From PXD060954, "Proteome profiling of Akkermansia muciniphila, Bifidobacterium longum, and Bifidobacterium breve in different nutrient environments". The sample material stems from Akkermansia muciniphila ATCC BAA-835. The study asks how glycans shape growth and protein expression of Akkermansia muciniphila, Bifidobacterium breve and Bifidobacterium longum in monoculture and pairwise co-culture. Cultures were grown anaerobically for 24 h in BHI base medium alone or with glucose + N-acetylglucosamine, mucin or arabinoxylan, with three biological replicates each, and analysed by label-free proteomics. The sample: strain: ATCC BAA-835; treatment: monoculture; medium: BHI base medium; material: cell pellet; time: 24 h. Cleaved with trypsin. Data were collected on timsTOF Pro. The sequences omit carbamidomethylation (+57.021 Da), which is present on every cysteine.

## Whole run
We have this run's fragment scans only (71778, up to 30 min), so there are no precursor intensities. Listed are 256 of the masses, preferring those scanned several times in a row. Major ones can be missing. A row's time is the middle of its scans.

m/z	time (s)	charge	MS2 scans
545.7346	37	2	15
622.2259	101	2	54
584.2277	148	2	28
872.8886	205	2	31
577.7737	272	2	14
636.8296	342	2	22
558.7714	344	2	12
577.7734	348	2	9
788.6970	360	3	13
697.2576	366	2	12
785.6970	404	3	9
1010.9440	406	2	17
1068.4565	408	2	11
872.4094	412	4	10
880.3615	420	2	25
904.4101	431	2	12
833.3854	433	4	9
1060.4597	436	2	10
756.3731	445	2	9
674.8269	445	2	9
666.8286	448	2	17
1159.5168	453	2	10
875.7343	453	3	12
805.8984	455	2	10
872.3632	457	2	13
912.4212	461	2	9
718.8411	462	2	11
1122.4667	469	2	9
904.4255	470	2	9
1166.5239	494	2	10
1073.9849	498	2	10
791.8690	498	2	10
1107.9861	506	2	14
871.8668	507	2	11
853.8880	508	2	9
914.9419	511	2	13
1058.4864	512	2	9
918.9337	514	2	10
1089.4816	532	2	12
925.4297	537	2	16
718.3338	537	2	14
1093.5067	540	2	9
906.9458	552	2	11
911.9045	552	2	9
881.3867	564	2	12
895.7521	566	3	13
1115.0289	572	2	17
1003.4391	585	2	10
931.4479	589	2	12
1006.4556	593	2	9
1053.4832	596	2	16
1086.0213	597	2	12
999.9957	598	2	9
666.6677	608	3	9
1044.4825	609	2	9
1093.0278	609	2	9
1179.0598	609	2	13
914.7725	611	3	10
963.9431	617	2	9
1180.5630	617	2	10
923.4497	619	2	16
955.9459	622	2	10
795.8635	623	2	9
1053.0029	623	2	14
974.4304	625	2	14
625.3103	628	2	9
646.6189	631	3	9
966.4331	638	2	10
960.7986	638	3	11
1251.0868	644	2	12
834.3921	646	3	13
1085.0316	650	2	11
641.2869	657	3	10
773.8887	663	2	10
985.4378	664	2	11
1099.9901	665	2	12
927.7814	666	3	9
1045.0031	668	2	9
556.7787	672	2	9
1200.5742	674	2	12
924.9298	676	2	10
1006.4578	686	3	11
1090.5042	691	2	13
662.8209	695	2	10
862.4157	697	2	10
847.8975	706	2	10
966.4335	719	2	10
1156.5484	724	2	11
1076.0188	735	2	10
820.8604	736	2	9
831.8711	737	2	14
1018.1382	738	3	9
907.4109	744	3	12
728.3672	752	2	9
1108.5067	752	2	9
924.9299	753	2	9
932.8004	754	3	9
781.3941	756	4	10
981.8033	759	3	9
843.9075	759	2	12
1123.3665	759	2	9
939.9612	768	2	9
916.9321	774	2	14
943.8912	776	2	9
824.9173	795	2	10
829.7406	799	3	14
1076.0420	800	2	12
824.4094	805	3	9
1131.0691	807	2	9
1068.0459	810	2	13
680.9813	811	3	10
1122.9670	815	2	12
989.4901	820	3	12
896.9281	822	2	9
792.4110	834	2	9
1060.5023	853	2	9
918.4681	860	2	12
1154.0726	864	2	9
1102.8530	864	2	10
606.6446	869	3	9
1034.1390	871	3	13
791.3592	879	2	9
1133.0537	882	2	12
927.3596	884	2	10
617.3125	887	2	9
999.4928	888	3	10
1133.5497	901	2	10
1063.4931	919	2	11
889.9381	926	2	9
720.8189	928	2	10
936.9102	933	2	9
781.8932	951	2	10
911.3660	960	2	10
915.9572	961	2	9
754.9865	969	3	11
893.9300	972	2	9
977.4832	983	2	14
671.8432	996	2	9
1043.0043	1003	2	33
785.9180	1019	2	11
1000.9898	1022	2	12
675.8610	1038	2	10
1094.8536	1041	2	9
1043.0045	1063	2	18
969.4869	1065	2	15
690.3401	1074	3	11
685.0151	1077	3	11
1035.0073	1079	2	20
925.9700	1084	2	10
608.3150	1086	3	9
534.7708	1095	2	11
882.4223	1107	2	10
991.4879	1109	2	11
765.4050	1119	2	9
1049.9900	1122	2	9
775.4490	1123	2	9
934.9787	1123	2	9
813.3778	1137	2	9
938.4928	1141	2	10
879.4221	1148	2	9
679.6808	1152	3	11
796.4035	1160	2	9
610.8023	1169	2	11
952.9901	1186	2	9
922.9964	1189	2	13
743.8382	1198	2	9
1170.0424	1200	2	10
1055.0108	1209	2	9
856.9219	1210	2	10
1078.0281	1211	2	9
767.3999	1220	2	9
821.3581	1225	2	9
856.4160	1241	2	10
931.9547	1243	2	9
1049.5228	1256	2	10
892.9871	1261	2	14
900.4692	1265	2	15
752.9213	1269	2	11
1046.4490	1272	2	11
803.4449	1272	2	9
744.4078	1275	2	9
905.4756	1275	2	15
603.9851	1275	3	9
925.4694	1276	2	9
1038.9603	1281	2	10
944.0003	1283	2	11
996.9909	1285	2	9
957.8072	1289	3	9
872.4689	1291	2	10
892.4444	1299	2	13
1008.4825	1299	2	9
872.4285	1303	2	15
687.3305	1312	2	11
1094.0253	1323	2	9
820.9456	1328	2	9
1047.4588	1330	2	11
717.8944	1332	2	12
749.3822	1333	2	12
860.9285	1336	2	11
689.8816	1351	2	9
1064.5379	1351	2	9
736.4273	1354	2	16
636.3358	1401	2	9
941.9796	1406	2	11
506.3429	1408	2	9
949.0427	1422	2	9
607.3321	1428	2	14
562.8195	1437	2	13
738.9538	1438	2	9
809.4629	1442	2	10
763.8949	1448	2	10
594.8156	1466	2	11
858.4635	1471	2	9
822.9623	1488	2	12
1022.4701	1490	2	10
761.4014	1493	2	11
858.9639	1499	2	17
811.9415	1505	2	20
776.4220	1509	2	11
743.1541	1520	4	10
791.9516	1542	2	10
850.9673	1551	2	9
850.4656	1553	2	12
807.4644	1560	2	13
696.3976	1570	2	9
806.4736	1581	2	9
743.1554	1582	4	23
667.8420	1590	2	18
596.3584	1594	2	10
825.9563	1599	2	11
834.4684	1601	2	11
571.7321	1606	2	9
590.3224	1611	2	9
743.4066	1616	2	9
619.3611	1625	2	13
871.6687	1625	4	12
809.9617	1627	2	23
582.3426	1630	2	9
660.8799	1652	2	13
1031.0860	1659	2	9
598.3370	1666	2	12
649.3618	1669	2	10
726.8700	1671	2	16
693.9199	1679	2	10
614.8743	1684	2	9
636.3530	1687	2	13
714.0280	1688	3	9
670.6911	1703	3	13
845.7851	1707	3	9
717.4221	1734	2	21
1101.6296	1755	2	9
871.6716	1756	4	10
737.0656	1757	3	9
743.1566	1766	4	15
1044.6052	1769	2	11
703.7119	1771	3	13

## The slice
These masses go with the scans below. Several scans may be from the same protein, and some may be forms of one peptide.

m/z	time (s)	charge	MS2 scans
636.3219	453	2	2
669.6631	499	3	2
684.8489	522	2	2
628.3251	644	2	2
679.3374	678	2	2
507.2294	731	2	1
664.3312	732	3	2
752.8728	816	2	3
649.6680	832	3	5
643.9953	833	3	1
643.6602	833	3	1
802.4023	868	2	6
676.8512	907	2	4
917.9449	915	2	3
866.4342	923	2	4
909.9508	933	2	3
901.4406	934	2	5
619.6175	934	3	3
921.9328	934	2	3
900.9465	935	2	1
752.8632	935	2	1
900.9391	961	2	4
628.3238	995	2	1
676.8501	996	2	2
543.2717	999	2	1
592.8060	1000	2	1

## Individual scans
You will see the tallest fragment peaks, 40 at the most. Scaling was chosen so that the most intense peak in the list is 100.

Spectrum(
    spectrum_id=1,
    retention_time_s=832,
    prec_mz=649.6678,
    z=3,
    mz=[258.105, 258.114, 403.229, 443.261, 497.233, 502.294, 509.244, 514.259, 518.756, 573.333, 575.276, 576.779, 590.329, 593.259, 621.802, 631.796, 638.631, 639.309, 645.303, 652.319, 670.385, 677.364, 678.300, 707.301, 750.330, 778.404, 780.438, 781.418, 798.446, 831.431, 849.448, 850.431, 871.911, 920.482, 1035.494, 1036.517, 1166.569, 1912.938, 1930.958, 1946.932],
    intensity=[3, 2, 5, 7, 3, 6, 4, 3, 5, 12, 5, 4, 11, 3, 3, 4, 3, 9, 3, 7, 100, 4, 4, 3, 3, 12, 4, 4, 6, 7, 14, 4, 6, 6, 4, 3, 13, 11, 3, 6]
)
Peak identities:
ion	m/z
y3	403.229
y4	502.294
y5	573.333
y6	670.385
y7	798.446
y9++	514.259
b4	443.261
b5	590.329
b6	677.364
b7	778.404
b8	849.448
b9	920.482
b10	1035.494
b11++	575.276
b12++	639.309
y7-H2O	780.438
y7-NH3	781.418
y11-NH3++	576.779
b8-H2O	831.431
b10-H2O++	509.244
Assignment: KSQVFSTAADNQPAVDIR
Estimated probability: 99%
Protein: Chaperone protein DnaK (dnaK, B2UKV6)

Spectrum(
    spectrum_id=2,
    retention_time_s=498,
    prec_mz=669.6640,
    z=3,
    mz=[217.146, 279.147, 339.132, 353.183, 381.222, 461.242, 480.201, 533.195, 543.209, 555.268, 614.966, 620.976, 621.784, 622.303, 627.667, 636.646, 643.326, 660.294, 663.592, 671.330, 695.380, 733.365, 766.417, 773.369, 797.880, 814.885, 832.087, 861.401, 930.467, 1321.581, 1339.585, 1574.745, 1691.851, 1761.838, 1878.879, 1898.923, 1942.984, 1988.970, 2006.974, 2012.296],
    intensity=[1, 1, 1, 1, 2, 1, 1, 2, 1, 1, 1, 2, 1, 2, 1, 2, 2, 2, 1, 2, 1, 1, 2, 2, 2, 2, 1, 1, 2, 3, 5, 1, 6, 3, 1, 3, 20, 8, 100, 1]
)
Peak identities:
ion	m/z
y3	381.222
y6	695.380
y7	766.417
y15	1691.851
y17++	930.467
precursor	2006.974
Assignment: M[Oxidation]PAVQEM[Oxidation]AHTLAGKEPHK
Estimated probability: 90%
Protein: Chaperone protein DnaK (dnaK, B2UKV6)

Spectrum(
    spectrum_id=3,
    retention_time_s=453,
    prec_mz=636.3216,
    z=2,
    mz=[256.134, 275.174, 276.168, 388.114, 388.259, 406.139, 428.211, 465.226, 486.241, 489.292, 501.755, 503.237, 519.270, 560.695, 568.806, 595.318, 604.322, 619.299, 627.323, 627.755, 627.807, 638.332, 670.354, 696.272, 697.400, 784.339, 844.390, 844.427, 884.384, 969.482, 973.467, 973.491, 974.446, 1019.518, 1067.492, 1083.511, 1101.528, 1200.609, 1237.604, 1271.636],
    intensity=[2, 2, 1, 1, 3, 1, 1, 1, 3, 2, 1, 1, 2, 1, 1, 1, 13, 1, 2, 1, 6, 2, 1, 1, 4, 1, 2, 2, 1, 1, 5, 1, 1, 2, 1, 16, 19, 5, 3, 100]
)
Peak identities:
ion	m/z
y3	275.174
y4	388.259
y5	489.292
y7	697.400
y8	844.427
y9	973.467
y10	1101.528
y11	1200.609
b4	428.211
b8	884.384
y10-H2O	1083.511
precursor-CH4SO++	604.322
precursor-H2O++	627.323
precursor-NH3++	627.807
precursor	1271.636
Assignment: AVQEM[Oxidation]AHTLAGK
Estimated probability: 99%
Protein: Chaperone protein DnaK (dnaK, B2UKV6)

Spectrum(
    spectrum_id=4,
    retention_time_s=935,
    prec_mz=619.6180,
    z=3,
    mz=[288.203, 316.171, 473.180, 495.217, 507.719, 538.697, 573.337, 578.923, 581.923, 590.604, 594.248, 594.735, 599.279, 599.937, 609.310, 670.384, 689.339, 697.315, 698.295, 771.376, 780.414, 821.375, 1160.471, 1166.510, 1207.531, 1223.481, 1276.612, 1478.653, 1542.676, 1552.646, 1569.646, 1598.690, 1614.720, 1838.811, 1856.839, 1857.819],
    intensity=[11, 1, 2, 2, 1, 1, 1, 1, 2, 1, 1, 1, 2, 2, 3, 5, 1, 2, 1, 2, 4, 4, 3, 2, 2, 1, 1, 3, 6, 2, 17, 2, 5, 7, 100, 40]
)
Peak identities:
ion	m/z
y2	288.203
y5	573.337
y6	670.384
y11	1207.531
y14	1542.676
y15++	821.375
y16+++	590.604
b15	1569.646
precursor	1856.839
Assignment: SQVFSTAADNQPAVDIR with a calcium ion in place of two protons (+37.947 Da); the site is not settled
Estimated probability: 40%
Protein: Chaperone protein DnaK (dnaK, B2UKV6), if the peptide is right

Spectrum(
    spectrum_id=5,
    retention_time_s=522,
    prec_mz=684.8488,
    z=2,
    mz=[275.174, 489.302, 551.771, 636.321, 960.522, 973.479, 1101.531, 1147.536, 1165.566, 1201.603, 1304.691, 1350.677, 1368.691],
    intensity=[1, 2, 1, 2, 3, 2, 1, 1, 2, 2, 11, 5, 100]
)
Compared with scan 3, the neutral mass is about 97.05 Da heavier. The peaks in common include that scan's y3, y5, y9 and y10.
Peak identities:
ion	m/z
y3	275.174
y5	489.302
y9	973.479
y10	1101.531
y12++	636.321
b11	1165.566
b11-H2O	1147.536
precursor	1368.691
Assignment: PAVQEM[Oxidation]AHTLAGK
Estimated probability: 85%
Protein: Chaperone protein DnaK (dnaK, B2UKV6)

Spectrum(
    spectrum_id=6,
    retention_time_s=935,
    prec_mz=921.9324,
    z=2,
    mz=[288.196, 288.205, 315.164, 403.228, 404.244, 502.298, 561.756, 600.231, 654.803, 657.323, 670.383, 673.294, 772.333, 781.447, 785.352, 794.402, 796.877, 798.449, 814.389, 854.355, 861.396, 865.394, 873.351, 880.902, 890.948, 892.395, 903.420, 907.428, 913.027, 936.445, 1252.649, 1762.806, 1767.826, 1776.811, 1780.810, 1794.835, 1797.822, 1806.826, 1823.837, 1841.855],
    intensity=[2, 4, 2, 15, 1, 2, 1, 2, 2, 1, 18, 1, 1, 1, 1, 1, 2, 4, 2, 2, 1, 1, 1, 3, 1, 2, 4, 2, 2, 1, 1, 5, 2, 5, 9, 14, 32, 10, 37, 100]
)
Peak identities: none
Assignment: not identified

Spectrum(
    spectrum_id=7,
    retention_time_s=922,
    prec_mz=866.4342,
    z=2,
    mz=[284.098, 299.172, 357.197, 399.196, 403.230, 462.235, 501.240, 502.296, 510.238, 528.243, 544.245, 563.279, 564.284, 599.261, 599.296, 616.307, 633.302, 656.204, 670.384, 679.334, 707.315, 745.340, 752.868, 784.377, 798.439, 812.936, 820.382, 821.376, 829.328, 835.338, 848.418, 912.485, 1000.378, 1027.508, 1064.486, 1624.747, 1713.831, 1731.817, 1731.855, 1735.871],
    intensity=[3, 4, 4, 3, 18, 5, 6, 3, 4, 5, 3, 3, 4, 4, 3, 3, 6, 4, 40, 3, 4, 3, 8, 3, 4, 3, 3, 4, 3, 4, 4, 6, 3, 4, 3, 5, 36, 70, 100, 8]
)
Against scan 1, this peptide measures about 215.13 Da lighter. Recurring here: that scan's y3, y4, y6 and y7. Shifted by that mass: that scan's b6 to 462.235 (b4 here), b7 to 563.279 (b5 here), b10 to 820.382 (b8 here).
Peak identities:
ion	m/z
y3	403.230
y4	502.296
y6	670.384
y7	798.439
y8	912.485
y9	1027.508
y13++	679.334
y14++	752.868
b4	462.235
b5	563.279
b8	820.382
b6-H2O	616.307
precursor	1731.855
Assignment: QVFSTAADNQPAVDIR
Estimated probability: 99%
Protein: Chaperone protein DnaK (dnaK, B2UKV6)

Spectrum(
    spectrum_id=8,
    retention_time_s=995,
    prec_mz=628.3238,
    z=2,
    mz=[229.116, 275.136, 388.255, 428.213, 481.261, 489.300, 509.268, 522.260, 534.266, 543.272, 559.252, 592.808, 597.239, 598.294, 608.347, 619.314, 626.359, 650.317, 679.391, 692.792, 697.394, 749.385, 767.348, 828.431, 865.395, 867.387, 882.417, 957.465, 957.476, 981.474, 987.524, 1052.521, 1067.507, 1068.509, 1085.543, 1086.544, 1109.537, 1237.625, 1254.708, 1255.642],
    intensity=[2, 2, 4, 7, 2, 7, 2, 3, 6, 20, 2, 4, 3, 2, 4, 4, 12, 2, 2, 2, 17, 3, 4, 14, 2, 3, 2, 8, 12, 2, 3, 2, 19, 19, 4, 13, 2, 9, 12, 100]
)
Compared with scan 3, the neutral mass is about 16.00 Da lighter. Recurring here: that scan's b4, y4, y5 and y7. Moved by the same mass: that scan's y8 to 828.431, y9 to 957.476, y10 to 1085.543.
Peak identities:
ion	m/z
y4	388.255
y5	489.300
y6	626.359
y7	697.394
y8	828.431
y9	957.476
y10	1085.543
y10++	543.272
y11++	592.808
b4	428.213
b5	559.252
b7	767.348
b9	981.474
b10	1052.521
b11	1109.537
y6-H2O	608.347
y7-H2O	679.391
y10-NH3	1068.509
y10-H2O++	534.266
precursor-H2O++	619.314
precursor	1255.642
Assignment: AVQEMAHTLAGK
Estimated probability: 99%
Protein: Chaperone protein DnaK (dnaK, B2UKV6)

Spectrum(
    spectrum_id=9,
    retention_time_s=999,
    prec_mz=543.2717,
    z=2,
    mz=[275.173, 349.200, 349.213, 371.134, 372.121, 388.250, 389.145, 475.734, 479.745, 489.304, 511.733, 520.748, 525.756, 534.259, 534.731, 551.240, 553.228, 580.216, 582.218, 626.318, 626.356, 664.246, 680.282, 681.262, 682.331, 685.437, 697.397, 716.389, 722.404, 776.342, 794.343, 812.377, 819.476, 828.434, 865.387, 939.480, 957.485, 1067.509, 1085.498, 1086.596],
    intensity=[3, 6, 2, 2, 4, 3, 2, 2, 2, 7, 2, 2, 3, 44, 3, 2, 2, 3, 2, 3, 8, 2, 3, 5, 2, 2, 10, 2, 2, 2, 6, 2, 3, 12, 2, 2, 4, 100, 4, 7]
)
Compared with scan 8, this peptide measures about 170.10 Da lighter. The peaks in common include that scan's y4, y5, y6, y7, y8 and y9. Moved by the same mass: that scan's b5 to 389.145 (b3 here).
Peak identities:
ion	m/z
y3	275.173
y4	388.250
y5	489.304
y6	626.356
y7	697.397
y7++	349.200
y8	828.434
y9	957.485
b3	389.145
y9-H2O	939.480
b3-H2O	371.134
b3-NH3	372.121
b5-NH3	580.216
b6-H2O	680.282
b6-NH3	681.262
b7-NH3	794.343
b8-NH3	865.387
precursor-H2O++	534.259
Assignment: QEMAHTLAGK
Estimated probability: 99%
Protein: Chaperone protein DnaK (dnaK, B2UKV6)

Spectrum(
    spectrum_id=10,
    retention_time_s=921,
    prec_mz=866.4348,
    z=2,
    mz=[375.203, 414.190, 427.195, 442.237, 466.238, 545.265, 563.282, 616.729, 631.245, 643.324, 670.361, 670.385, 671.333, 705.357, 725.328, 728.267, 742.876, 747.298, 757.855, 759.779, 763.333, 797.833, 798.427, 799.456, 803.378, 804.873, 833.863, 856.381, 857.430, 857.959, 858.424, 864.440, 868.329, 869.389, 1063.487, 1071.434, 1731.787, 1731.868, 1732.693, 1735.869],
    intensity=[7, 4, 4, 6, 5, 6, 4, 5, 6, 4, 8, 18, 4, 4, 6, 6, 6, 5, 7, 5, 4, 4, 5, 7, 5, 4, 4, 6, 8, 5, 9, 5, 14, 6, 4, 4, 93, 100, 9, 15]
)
Against scan 1, this peptide measures about 215.13 Da lighter. Recurring here: that scan's y6. Shifted by that mass: that scan's b5 to 375.203 (b3 here), b7 to 563.282 (b5 here), b9 to 705.357 (b7 here).
Peak identities:
ion	m/z
y6	670.385
b3	375.203
b5	563.282
b7	705.357
b5-H2O	545.265
precursor-H2O++	857.430
precursor	1731.868
Assignment: QVFSTAADNQPAVDIR
Estimated probability: 60%
Protein: Chaperone protein DnaK (dnaK, B2UKV6), if the peptide is right

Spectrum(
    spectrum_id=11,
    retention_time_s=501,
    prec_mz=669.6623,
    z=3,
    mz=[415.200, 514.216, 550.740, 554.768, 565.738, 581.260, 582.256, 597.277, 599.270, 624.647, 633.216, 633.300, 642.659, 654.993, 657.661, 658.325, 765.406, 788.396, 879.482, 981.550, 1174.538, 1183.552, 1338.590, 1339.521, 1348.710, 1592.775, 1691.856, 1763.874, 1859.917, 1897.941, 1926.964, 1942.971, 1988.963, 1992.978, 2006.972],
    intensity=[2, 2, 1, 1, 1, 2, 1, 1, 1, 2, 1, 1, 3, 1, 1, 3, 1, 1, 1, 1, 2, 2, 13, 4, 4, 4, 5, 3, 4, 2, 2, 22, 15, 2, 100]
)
Peak identities:
ion	m/z
y8	879.482
y14	1592.775
y15	1691.856
y17	1859.917
b4	415.200
b9++	514.216
y14-NH3++	788.396
precursor	2006.972
Assignment: M[Oxidation]PAVQEM[Oxidation]AHTLAGKEPHK
Estimated probability: 60%
Protein: Chaperone protein DnaK (dnaK, B2UKV6), if the peptide is right

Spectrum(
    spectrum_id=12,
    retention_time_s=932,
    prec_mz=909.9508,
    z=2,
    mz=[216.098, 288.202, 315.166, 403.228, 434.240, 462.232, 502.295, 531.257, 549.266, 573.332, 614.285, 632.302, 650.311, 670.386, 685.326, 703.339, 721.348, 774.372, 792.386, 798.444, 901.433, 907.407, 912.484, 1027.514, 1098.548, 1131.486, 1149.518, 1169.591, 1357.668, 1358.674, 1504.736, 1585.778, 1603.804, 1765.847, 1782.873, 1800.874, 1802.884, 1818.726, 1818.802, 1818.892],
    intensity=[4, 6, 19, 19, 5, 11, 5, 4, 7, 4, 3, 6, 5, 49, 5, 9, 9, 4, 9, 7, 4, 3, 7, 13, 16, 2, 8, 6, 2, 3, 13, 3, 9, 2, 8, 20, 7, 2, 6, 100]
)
Relative to scan 7, the neutral mass is about 87.03 Da heavier. Shared peaks include that scan's y3, y4, y6, y7, y8 and y9. Moved by the same mass: that scan's b4 to 549.266 (b5 here), b5 to 650.311 (b6 here), b8 to 907.407 (b9 here).
Peak identities:
ion	m/z
y2	288.202
y3	403.228
y4	502.295
y5	573.332
y6	670.386
y7	798.444
y8	912.484
y9	1027.514
y10	1098.548
y11	1169.591
y13	1357.668
y14	1504.736
y15	1603.804
b2	216.098
b3	315.166
b4	462.232
b5	549.266
b6	650.311
b7	721.348
b8	792.386
b9	907.407
b11	1149.518
y15-H2O	1585.778
b5-H2O	531.257
b6-H2O	632.302
b7-H2O	703.339
b8-H2O	774.372
a4	434.240
precursor-NH3++	901.433
precursor	1818.892
y13 isotope	1358.674
Assignment: SQVFSTAADNQPAVDIR
Estimated probability: 99%
Protein: Chaperone protein DnaK (dnaK, B2UKV6)

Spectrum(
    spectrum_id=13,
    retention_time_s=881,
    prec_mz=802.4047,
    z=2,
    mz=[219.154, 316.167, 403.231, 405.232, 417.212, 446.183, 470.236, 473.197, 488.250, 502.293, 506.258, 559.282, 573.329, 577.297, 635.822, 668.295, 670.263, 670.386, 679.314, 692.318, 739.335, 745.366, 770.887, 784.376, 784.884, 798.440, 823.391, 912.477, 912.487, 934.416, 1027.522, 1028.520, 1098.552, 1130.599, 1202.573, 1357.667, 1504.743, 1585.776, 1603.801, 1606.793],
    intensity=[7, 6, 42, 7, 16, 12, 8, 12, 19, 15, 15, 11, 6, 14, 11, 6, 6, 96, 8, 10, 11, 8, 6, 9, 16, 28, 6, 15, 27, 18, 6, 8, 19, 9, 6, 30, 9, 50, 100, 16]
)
Relative to scan 7, this peptide measures about 128.06 Da lighter. The peaks in common include that scan's y3, y4, y6, y7, y8 and y9. Moved by the same mass: scan 7's b8 to 692.318 (b7 here).
Peak identities:
ion	m/z
y3	403.231
y4	502.293
y5	573.329
y6	670.386
y7	798.440
y8	912.487
y9	1027.522
y10	1098.552
y12++	635.822
y13	1357.667
y14	1504.743
b5	506.258
b6	577.297
b7	692.318
b9	934.416
b3-H2O	316.167
b4-H2O	417.212
b5-H2O	488.250
b6-H2O	559.282
a2	219.154
precursor	1603.801
y9 isotope	1028.520
Assignment: VFSTAADNQPAVDIR
Estimated probability: 99%
Protein: Chaperone protein DnaK (dnaK, B2UKV6)

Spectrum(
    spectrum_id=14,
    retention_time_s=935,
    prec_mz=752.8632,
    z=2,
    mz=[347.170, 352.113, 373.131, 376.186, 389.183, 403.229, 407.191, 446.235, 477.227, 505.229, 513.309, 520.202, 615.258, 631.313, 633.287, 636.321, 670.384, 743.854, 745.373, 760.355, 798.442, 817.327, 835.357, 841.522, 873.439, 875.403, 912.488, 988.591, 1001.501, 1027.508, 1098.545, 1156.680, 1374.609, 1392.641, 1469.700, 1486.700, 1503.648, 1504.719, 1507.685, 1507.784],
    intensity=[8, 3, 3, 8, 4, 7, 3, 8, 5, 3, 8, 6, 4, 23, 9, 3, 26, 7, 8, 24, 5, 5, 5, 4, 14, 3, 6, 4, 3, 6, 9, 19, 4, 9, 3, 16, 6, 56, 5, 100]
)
Against scan 13, this peptide measures about 99.08 Da lighter. The peaks in common include that scan's y3, y6, y7, y8, y9 and y10.
Peak identities:
ion	m/z
y3	403.229
y6	670.384
y7	798.442
y8	912.488
y9	1027.508
y10	1098.545
b4	407.191
b8	835.357
b4-H2O	389.183
precursor-H2O++	743.854
Assignment: FSTAADNQPAVDIR
Estimated probability: 85%
Protein: Chaperone protein DnaK (dnaK, B2UKV6)

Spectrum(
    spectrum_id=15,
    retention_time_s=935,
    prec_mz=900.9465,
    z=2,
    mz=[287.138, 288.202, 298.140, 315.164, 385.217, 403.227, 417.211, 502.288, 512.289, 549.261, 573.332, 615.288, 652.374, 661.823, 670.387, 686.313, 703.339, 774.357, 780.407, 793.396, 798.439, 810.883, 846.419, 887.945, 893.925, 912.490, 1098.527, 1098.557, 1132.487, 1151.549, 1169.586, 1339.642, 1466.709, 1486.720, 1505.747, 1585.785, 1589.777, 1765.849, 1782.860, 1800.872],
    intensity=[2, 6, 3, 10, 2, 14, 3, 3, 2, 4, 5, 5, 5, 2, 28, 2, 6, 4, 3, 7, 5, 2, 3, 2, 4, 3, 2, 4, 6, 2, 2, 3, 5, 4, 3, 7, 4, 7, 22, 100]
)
Relative to scan 12, the neutral mass is about 18.01 Da lighter. Shared peaks include that scan's y3, y4, y5, y6, y7, y8, y10 and y11. Moved by the same mass: that scan's b7 to 703.339, y13 to 1339.642, y14 to 1486.720, y15 to 1585.785.
Peak identities:
ion	m/z
y2	288.202
y3	403.227
y4	502.288
y5	573.332
y6	670.387
y7	798.439
y8	912.490
y10	1098.557
y11	1169.586
y13	1339.642
y14	1486.720
y15	1585.785
y15++	793.396
b3	315.164
b5	549.261
b7	703.339
y3-H2O	385.217
y6-H2O	652.374
y13-NH3++	661.823
b3-NH3	298.140
b7-NH3	686.313
precursor	1800.872
int(VFST[Dehydrated])	417.211
Assignment: SQVFST[Dehydrated]AADNQPAVDIR
Estimated probability: 80%
Competing matches: SQVFS[Dehydrated]TAADNQPAVDIR (5%)
The fragments leave the site open.
Protein: Chaperone protein DnaK (dnaK, B2UKV6)

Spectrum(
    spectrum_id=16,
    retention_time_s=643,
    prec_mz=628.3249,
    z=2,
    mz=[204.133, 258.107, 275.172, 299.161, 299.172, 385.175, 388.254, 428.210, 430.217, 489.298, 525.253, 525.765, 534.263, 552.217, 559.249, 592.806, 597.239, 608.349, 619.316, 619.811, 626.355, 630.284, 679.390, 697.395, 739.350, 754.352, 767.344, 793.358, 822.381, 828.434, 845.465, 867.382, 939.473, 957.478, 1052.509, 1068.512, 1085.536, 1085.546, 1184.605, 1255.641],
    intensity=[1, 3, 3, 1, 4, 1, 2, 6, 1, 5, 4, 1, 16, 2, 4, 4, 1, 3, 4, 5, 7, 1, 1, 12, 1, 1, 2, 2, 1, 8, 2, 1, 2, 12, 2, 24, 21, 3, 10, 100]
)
Same precursor as scan 8, but 6 min earlier. Shared peaks include scan 8's y4, y5, y6, y7, y8, y9, y10 and y11++.
Peak identities:
ion	m/z
y2	204.133
y3	275.172
y4	388.254
y5	489.298
y6	626.355
y7	697.395
y8	828.434
y9	957.478
y10	1085.546
y11	1184.605
y11++	592.806
b3	299.172
b4	428.210
b5	559.249
b6	630.284
b7	767.344
b10	1052.509
y6-H2O	608.349
y7-H2O	679.390
y9-H2O	939.473
y10-NH3	1068.512
y10-H2O++	534.263
a7	739.350
precursor-H2O++	619.316
precursor-NH3++	619.811
precursor	1255.641
int(QE)	258.107
Assignment: AVQEMAHTLAGK
Estimated probability: 99%
Protein: Chaperone protein DnaK (dnaK, B2UKV6)

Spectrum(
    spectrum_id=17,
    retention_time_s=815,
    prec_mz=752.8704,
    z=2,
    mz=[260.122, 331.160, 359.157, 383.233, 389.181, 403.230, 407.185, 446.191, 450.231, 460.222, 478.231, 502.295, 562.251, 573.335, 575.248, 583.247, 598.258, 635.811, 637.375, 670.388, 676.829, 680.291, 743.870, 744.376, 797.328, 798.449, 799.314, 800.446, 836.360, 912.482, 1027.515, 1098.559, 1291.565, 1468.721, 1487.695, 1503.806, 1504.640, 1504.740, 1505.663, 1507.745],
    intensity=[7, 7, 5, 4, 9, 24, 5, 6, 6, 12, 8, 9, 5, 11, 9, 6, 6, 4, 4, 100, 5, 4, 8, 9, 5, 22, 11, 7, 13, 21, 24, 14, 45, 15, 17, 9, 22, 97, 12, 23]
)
Same precursor as scan 14, but 2 min earlier. Recurring here: that scan's b4, y3, y6, y7, y8, y9 and y10.
Peak identities:
ion	m/z
y3	403.230
y4	502.295
y5	573.335
y6	670.388
y7	798.449
y8	912.482
y9	1027.515
y10	1098.559
y12++	635.811
b4	407.185
b5	478.231
b4-H2O	389.181
b5-H2O	460.222
b6-H2O	575.248
a5	450.231
precursor-H2O++	743.870
precursor	1504.740
int(STA)	260.122
int(STAA)	331.160
int(TAAD)	359.157
precursor-H2O++ isotope	744.376
Assignment: FSTAADNQPAVDIR
Estimated probability: 99%
Protein: Chaperone protein DnaK (dnaK, B2UKV6)

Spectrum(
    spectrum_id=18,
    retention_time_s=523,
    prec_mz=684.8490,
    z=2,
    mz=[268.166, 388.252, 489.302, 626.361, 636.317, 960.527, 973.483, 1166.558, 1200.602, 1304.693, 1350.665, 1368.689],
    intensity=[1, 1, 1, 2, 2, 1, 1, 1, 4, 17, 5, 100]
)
The same precursor as scan 5 and at about the same time. Recurring here: scan 5's y5, y9 and y12++.
Peak identities:
ion	m/z
y4	388.252
y5	489.302
y6	626.361
y9	973.483
y11	1200.602
y12++	636.317
b3	268.166
precursor	1368.689
Assignment: PAVQEM[Oxidation]AHTLAGK
Estimated probability: 90%
Protein: Chaperone protein DnaK (dnaK, B2UKV6)

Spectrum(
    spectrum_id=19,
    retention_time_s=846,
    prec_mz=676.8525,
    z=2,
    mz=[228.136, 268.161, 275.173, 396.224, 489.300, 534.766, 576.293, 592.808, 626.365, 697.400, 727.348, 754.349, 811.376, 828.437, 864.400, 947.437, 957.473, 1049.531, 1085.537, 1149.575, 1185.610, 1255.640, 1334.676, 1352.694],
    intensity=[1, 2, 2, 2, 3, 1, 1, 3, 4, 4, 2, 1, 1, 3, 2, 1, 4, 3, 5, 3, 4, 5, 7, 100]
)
Relative to scan 5, this peptide measures about 15.99 Da lighter. Recurring here: that scan's y3 and y5. Moved by the same mass: scan 5's b11 to 1149.575, y9 to 957.473, y10 to 1085.537.
Peak identities:
ion	m/z
y3	275.173
y5	489.300
y6	626.365
y7	697.400
y8	828.437
y9	957.473
y10	1085.537
y11++	592.808
y12	1255.640
b3	268.161
b4	396.224
b7	727.348
b8	864.400
b11	1149.575
y10-NH3++	534.766
b9-H2O	947.437
precursor	1352.694
Assignment: PAVQEMAHTLAGK
Estimated probability: 99%
Protein: Chaperone protein DnaK (dnaK, B2UKV6)

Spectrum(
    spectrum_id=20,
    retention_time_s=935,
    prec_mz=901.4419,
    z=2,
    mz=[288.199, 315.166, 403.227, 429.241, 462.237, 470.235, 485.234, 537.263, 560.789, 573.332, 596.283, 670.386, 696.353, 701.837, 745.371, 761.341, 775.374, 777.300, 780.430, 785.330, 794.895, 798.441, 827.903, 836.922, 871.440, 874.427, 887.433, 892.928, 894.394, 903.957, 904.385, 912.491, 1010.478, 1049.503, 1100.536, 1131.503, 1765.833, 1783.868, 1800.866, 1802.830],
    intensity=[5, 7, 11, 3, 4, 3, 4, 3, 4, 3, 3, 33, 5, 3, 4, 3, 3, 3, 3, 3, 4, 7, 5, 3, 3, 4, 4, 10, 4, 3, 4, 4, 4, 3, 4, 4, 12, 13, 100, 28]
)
Peak identities: none
Assignment: unknown

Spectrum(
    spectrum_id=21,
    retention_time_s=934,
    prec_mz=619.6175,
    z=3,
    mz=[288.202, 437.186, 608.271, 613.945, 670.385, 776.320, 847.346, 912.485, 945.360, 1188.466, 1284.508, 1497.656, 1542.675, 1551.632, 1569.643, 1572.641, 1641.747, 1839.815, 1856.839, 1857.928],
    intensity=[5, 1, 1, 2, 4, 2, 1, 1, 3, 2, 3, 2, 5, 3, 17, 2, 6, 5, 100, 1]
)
Peak identities:
ion	m/z
y2	288.202
y6	670.385
y8	912.485
y14	1542.675
y15	1641.747
b9	945.360
b12	1284.508
b15	1569.643
b15-H2O	1551.632
precursor-NH3+++	613.945
precursor	1856.839
Assignment: SQVFSTAADNQPAVDIR plus a calcium ion in place of two protons (+37.947 Da), site not determined
Estimated probability: 40%
Protein: Chaperone protein DnaK (dnaK, B2UKV6), if the peptide is right

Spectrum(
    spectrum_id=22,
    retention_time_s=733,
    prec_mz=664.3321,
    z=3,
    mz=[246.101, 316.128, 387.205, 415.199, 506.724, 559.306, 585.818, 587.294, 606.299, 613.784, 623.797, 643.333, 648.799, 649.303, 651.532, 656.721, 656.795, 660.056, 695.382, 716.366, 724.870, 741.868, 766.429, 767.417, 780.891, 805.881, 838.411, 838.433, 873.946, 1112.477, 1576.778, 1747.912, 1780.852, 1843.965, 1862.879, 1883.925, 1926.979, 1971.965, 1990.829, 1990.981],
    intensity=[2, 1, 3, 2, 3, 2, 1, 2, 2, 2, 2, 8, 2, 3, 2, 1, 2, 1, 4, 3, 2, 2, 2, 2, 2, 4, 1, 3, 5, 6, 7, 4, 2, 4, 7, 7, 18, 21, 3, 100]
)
Peak identities:
ion	m/z
y6	695.382
y7	766.429
y10++	559.306
y13++	724.870
y14	1576.778
y15++	838.433
y16++	873.946
y17	1843.965
b3	316.128
b4	415.199
b10	1112.477
b12++	648.799
b15++	805.881
y11-H2O++	585.818
y13-NH3++	716.366
a4	387.205
precursor	1990.981
Assignment: M[Oxidation]PAVQEMAHTLAGKEPHK
Estimated probability: 99%
Protein: Chaperone protein DnaK (dnaK, B2UKV6)

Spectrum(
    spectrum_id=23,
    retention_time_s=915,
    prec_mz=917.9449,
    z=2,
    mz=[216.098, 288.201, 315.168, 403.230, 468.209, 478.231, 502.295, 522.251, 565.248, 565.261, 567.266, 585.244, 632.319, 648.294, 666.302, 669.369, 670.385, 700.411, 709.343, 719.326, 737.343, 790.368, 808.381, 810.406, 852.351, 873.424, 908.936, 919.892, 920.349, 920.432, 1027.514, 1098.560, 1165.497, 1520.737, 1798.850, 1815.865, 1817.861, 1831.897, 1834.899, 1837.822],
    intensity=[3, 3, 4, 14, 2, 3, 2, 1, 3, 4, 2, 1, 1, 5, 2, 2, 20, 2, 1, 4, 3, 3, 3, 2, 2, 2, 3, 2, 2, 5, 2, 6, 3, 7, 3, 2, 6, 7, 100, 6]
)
Peak identities: none
Assignment: unknown

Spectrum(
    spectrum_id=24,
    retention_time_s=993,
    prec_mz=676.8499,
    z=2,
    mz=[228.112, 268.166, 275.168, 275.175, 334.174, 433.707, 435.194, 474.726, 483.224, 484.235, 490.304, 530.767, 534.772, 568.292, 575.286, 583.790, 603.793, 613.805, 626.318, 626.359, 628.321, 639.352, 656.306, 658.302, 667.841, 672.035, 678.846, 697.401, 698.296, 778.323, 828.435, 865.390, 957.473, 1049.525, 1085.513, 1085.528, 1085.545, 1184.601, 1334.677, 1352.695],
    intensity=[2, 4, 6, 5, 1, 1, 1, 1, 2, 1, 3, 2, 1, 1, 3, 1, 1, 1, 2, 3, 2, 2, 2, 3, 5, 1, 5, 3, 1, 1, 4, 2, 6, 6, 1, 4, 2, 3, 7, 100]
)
The same precursor as scan 19, but 2 min later. Shared peaks include that scan's b3, y3, y6, y7, y8, y9 and y10.
Peak identities:
ion	m/z
y3	275.168
y6	626.359
y7	697.401
y8	828.435
y9	957.473
y10	1085.545
y11	1184.601
y12++	628.321
b3	268.166
b6	656.306
b9++	483.224
b11++	575.286
b12++	603.793
y11-H2O++	583.790
b10-H2O++	530.767
precursor-H2O++	667.841
precursor	1352.695
Assignment: PAVQEMAHTLAGK
Estimated probability: 99%
Protein: Chaperone protein DnaK (dnaK, B2UKV6)

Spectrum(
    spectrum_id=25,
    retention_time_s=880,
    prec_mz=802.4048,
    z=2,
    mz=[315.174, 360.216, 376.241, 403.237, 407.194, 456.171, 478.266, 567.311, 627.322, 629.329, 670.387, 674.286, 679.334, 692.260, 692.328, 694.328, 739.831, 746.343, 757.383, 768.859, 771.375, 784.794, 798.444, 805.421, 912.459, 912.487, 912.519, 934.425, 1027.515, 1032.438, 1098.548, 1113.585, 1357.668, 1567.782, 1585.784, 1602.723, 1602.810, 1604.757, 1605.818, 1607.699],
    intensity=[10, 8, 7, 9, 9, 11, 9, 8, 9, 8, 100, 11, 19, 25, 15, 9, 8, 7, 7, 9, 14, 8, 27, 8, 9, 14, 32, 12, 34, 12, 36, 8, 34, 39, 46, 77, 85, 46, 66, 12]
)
Same precursor as scan 13 and at about the same time. Recurring here: scan 13's b7, b9, y6, y7, y8, y9, y10 and y13.
Peak identities:
ion	m/z
y6	670.387
y7	798.444
y8	912.487
y9	1027.515
y10	1098.548
y13	1357.668
y13++	679.334
b7	692.328
b9	934.425
int(FSTA)	407.194
Assignment: VFSTAADNQPAVDIR
Estimated probability: 99%
Protein: Chaperone protein DnaK (dnaK, B2UKV6)

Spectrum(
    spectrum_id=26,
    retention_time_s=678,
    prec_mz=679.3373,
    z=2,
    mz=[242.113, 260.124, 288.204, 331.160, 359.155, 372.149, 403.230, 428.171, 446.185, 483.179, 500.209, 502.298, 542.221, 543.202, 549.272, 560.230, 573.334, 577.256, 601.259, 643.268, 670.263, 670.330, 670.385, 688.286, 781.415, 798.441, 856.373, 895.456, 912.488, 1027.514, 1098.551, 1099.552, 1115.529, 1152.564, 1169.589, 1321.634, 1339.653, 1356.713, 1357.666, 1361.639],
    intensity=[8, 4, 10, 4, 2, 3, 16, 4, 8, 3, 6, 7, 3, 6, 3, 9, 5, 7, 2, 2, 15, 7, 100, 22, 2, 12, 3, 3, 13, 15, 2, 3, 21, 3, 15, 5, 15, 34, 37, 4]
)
Relative to scan 14, this peptide measures about 147.05 Da lighter. The peaks in common include that scan's y3, y6, y7, y8, y9 and y10.
Peak identities:
ion	m/z
y2	288.204
y3	403.230
y4	502.298
y5	573.334
y6	670.385
y7	798.441
y8	912.488
y9	1027.514
y10	1098.551
y11	1169.589
b3	260.124
b4	331.160
b5	446.185
b6	560.230
b7	688.286
b9	856.373
y7-NH3	781.415
y8-NH3	895.456
y11-NH3	1152.564
b3-H2O	242.113
b5-H2O	428.171
b6-H2O	542.221
b6-NH3	543.202
precursor-H2O++	670.330
precursor	1357.666
int(TAAD)	359.155
int(AADN)	372.149
y10 isotope	1099.552
Assignment: STAADNQPAVDIR
Estimated probability: 99%
Protein: Chaperone protein DnaK (dnaK, B2UKV6)

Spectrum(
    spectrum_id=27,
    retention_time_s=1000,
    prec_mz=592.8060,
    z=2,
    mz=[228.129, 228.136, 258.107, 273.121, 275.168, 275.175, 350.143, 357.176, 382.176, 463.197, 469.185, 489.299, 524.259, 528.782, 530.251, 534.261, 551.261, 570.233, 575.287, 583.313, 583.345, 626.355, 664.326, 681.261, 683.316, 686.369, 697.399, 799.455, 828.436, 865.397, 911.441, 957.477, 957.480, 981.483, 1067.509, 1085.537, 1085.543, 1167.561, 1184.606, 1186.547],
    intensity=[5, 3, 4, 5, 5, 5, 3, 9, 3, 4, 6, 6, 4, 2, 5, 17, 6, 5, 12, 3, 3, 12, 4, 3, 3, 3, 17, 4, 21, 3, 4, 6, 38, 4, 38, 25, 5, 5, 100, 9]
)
Against scan 8, this peptide measures about 71.04 Da lighter. Recurring here: scan 8's y5, y6, y7, y8, y9 and y10. Shifted by that mass: scan 8's b4 to 357.176 (b3 here), b10 to 981.483 (b9 here).
Peak identities:
ion	m/z
y3	275.168
y5	489.299
y6	626.355
y7	697.399
y8	828.436
y9	957.480
y10	1085.543
b2	228.136
b3	357.176
b9	981.483
y10-H2O	1067.509
y10-H2O++	534.261
precursor	1184.606
int(QE)	258.107
int(EMAH)	469.185
Assignment: VQEMAHTLAGK
Estimated probability: 99%
Protein: Chaperone protein DnaK (dnaK, B2UKV6)

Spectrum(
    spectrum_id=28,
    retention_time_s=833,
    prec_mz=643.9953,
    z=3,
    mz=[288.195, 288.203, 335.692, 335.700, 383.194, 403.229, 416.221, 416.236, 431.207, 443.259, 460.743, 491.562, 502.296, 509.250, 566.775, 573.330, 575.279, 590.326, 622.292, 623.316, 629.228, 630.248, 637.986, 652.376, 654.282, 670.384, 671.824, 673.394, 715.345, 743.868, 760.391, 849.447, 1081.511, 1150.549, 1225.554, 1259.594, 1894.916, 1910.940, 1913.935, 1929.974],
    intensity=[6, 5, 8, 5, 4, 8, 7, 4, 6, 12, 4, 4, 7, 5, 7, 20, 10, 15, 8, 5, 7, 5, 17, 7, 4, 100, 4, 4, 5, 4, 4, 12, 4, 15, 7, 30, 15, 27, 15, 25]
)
Against scan 1, the neutral mass is about 17.02 Da lighter. The peaks in common include that scan's b4, b5, b8, b11++, y3, y4, y5 and y6.
Peak identities:
ion	m/z
y2	288.203
y3	403.229
y4	502.296
y5	573.330
y6	670.384
y6++	335.700
y10	1081.511
b4	443.259
b5	590.326
b8	849.447
b9++	460.743
b11++	575.279
y6-H2O	652.376
b7-H2O	760.391
b8-H2O++	416.221
b10-H2O++	509.250
b11-NH3++	566.775
b12-NH3++	622.292
precursor-H2O+++	637.986
Assignment: KSQVFSTAADNQ[Ammonia-loss]PAVDIR
Estimated probability: 65%
Competing matches: KSQVFSTAADN[Ammonia-loss]QPAVDIR (10%)
The fragments leave the site open.
Protein: Chaperone protein DnaK (dnaK, B2UKV6), if the peptide is right

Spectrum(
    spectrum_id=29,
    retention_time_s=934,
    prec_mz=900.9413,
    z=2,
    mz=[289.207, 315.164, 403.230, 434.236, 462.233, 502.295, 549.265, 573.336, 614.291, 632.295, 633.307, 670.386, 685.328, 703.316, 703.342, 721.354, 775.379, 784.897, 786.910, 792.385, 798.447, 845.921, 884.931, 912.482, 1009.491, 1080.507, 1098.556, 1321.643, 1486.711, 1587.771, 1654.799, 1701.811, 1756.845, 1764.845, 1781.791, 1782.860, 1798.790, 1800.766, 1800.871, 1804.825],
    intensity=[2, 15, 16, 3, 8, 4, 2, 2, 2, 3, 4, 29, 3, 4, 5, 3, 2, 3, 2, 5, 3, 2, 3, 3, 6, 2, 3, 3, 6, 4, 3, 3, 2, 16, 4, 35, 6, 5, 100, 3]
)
Against scan 12, this peptide measures about 18.02 Da lighter. Shared peaks include that scan's b5, y3, y4, y5, y6, y7, y8 and y10. Moved by the same mass: that scan's b6 to 632.295, b7 to 703.342, y14 to 1486.711.
Peak identities:
ion	m/z
y3	403.230
y4	502.295
y5	573.336
y6	670.386
y7	798.447
y8	912.482
y10	1098.556
y14	1486.711
b3	315.164
b4	462.233
b5	549.265
b6	632.295
b7	703.342
y9-H2O	1009.491
y13-H2O	1321.643
y15-NH3++	784.897
b6-H2O	614.291
b7-H2O	685.328
a4	434.236
precursor	1800.871
Assignment: SQVFST[Dehydrated]AADNQPAVDIR
Estimated probability: 65%
Competing matches: SQVFSTAAD[Dehydrated]NQPAVDIR (25%)
The fragments leave the site open.
Protein: Chaperone protein DnaK (dnaK, B2UKV6)

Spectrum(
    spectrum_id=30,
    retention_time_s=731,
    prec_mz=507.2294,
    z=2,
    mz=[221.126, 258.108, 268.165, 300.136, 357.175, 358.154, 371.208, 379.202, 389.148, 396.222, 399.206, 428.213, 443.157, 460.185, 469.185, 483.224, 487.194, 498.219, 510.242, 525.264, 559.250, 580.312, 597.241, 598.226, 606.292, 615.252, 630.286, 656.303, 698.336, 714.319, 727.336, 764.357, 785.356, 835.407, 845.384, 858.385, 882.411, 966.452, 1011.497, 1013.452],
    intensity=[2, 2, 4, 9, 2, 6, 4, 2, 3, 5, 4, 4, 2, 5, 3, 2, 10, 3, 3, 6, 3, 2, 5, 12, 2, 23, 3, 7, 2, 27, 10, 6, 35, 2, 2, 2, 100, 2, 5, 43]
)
Peak identities:
ion	m/z
y3	358.154
y4	487.194
y5	615.252
y6	714.319
y7	785.356
y8	882.411
b3	300.136
b4	399.206
b6	656.303
b8	858.385
y4-H2O	469.185
y5-H2O	597.241
y5-NH3	598.226
a4	371.208
precursor-H2O++	498.219
precursor	1013.452
int(QE)	258.108
int(PAV)	268.165
int(VQE)	357.175
int(QEM)	389.148
int(PAVQ)	396.222
int(AVQE)	428.213
int(QEMA)	460.185
int(PAVQE)	525.264
Assignment: MPAVQEMAH
Estimated probability: 99%
Protein: Chaperone protein DnaK (dnaK, B2UKV6)

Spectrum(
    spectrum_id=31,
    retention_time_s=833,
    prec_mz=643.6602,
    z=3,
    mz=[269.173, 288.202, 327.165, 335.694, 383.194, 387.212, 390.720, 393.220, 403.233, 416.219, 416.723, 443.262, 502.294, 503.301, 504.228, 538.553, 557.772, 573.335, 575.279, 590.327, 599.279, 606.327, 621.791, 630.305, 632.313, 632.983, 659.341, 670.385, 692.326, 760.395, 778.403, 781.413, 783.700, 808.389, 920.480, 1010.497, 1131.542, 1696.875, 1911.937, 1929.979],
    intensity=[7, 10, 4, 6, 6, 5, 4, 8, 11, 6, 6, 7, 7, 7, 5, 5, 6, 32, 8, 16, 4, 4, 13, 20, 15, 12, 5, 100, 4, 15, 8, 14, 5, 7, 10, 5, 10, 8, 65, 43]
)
Peak identities: none
Assignment: not identified

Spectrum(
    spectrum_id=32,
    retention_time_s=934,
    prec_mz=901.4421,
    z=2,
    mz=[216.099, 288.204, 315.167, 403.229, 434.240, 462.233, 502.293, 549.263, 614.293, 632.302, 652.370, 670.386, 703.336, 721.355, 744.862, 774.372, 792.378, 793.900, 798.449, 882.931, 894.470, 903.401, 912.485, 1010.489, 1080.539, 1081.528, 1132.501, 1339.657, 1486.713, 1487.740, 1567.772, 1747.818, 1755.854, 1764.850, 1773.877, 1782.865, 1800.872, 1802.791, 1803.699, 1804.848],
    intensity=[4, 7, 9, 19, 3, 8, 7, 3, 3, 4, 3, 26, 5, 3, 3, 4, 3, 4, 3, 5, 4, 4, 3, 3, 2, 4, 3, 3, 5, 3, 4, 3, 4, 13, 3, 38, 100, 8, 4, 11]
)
Peak identities:
ion	m/z
y2	288.204
y3	403.229
y4	502.293
y6	670.386
y7	798.449
y9	1010.489
y10	1081.528
y14	1487.740
y15++	793.900
b2	216.099
b3	315.167
b4	462.233
b5	549.263
b7	721.355
b8	792.378
b11	1132.501
y6-H2O	652.370
b6-H2O	632.302
b7-H2O	703.336
b8-H2O	774.372
a4	434.240
Assignment: SQVFSTAADN[Ammonia-loss]QPAVDIR
Estimated probability: 50%
Protein: Chaperone protein DnaK (dnaK, B2UKV6), if the peptide is right

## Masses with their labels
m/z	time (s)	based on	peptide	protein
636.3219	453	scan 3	AVQEM[Oxidation]AHTLAGK	dnaK
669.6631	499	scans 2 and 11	M[Oxidation]PAVQEM[Oxidation]AHTLAGKEPHK	dnaK
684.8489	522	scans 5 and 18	PAVQEM[Oxidation]AHTLAGK	dnaK
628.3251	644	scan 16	AVQEMAHTLAGK	dnaK
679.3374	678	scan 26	STAADNQPAVDIR	dnaK
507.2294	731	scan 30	MPAVQEMAH	dnaK
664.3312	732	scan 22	M[Oxidation]PAVQEMAHTLAGKEPHK	dnaK
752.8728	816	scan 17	FSTAADNQPAVDIR	dnaK
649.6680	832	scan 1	KSQVFSTAADNQPAVDIR	dnaK
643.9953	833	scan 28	KSQVFSTAADNQ[Ammonia-loss]PAVDIR (uncertain)	dnaK, if the peptide is right
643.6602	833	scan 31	not assigned	-
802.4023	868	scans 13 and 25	VFSTAADNQPAVDIR	dnaK
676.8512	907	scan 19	PAVQEMAHTLAGK	dnaK
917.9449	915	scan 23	not assigned	-
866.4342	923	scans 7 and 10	QVFSTAADNQPAVDIR	dnaK
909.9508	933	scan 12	SQVFSTAADNQPAVDIR	dnaK
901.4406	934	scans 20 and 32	SQVFSTAADN[Ammonia-loss]QPAVDIR (only a guess)	dnaK, if the peptide is right
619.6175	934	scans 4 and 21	SQVFSTAADNQPAVDIR + a calcium ion in place of two protons (+37.947 Da) (site open) (only a guess)	dnaK, if the peptide is right
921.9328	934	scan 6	not assigned	-
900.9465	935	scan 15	SQVFST[Dehydrated]AADNQPAVDIR (site uncertain)	dnaK
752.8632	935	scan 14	FSTAADNQPAVDIR	dnaK
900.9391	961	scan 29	SQVFST[Dehydrated]AADNQPAVDIR (site uncertain)	dnaK
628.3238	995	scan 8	AVQEMAHTLAGK	dnaK
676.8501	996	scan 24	PAVQEMAHTLAGK	dnaK
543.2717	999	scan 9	QEMAHTLAGK	dnaK
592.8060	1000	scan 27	VQEMAHTLAGK	dnaK

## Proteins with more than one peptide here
- Scans 1, 2, 3, 5, 7, 8, 9, 12, 13, 14, 15, 16, 17, 18, 19, 22, 24, 25, 26, 27, 29 and 30: 12 peptides of Chaperone protein DnaK (dnaK, B2UKV6). These scans cover residues 343-360 and 419-436 of its 642 residues. Scans 4, 10, 11, 21, 28 and 32 may belong here too.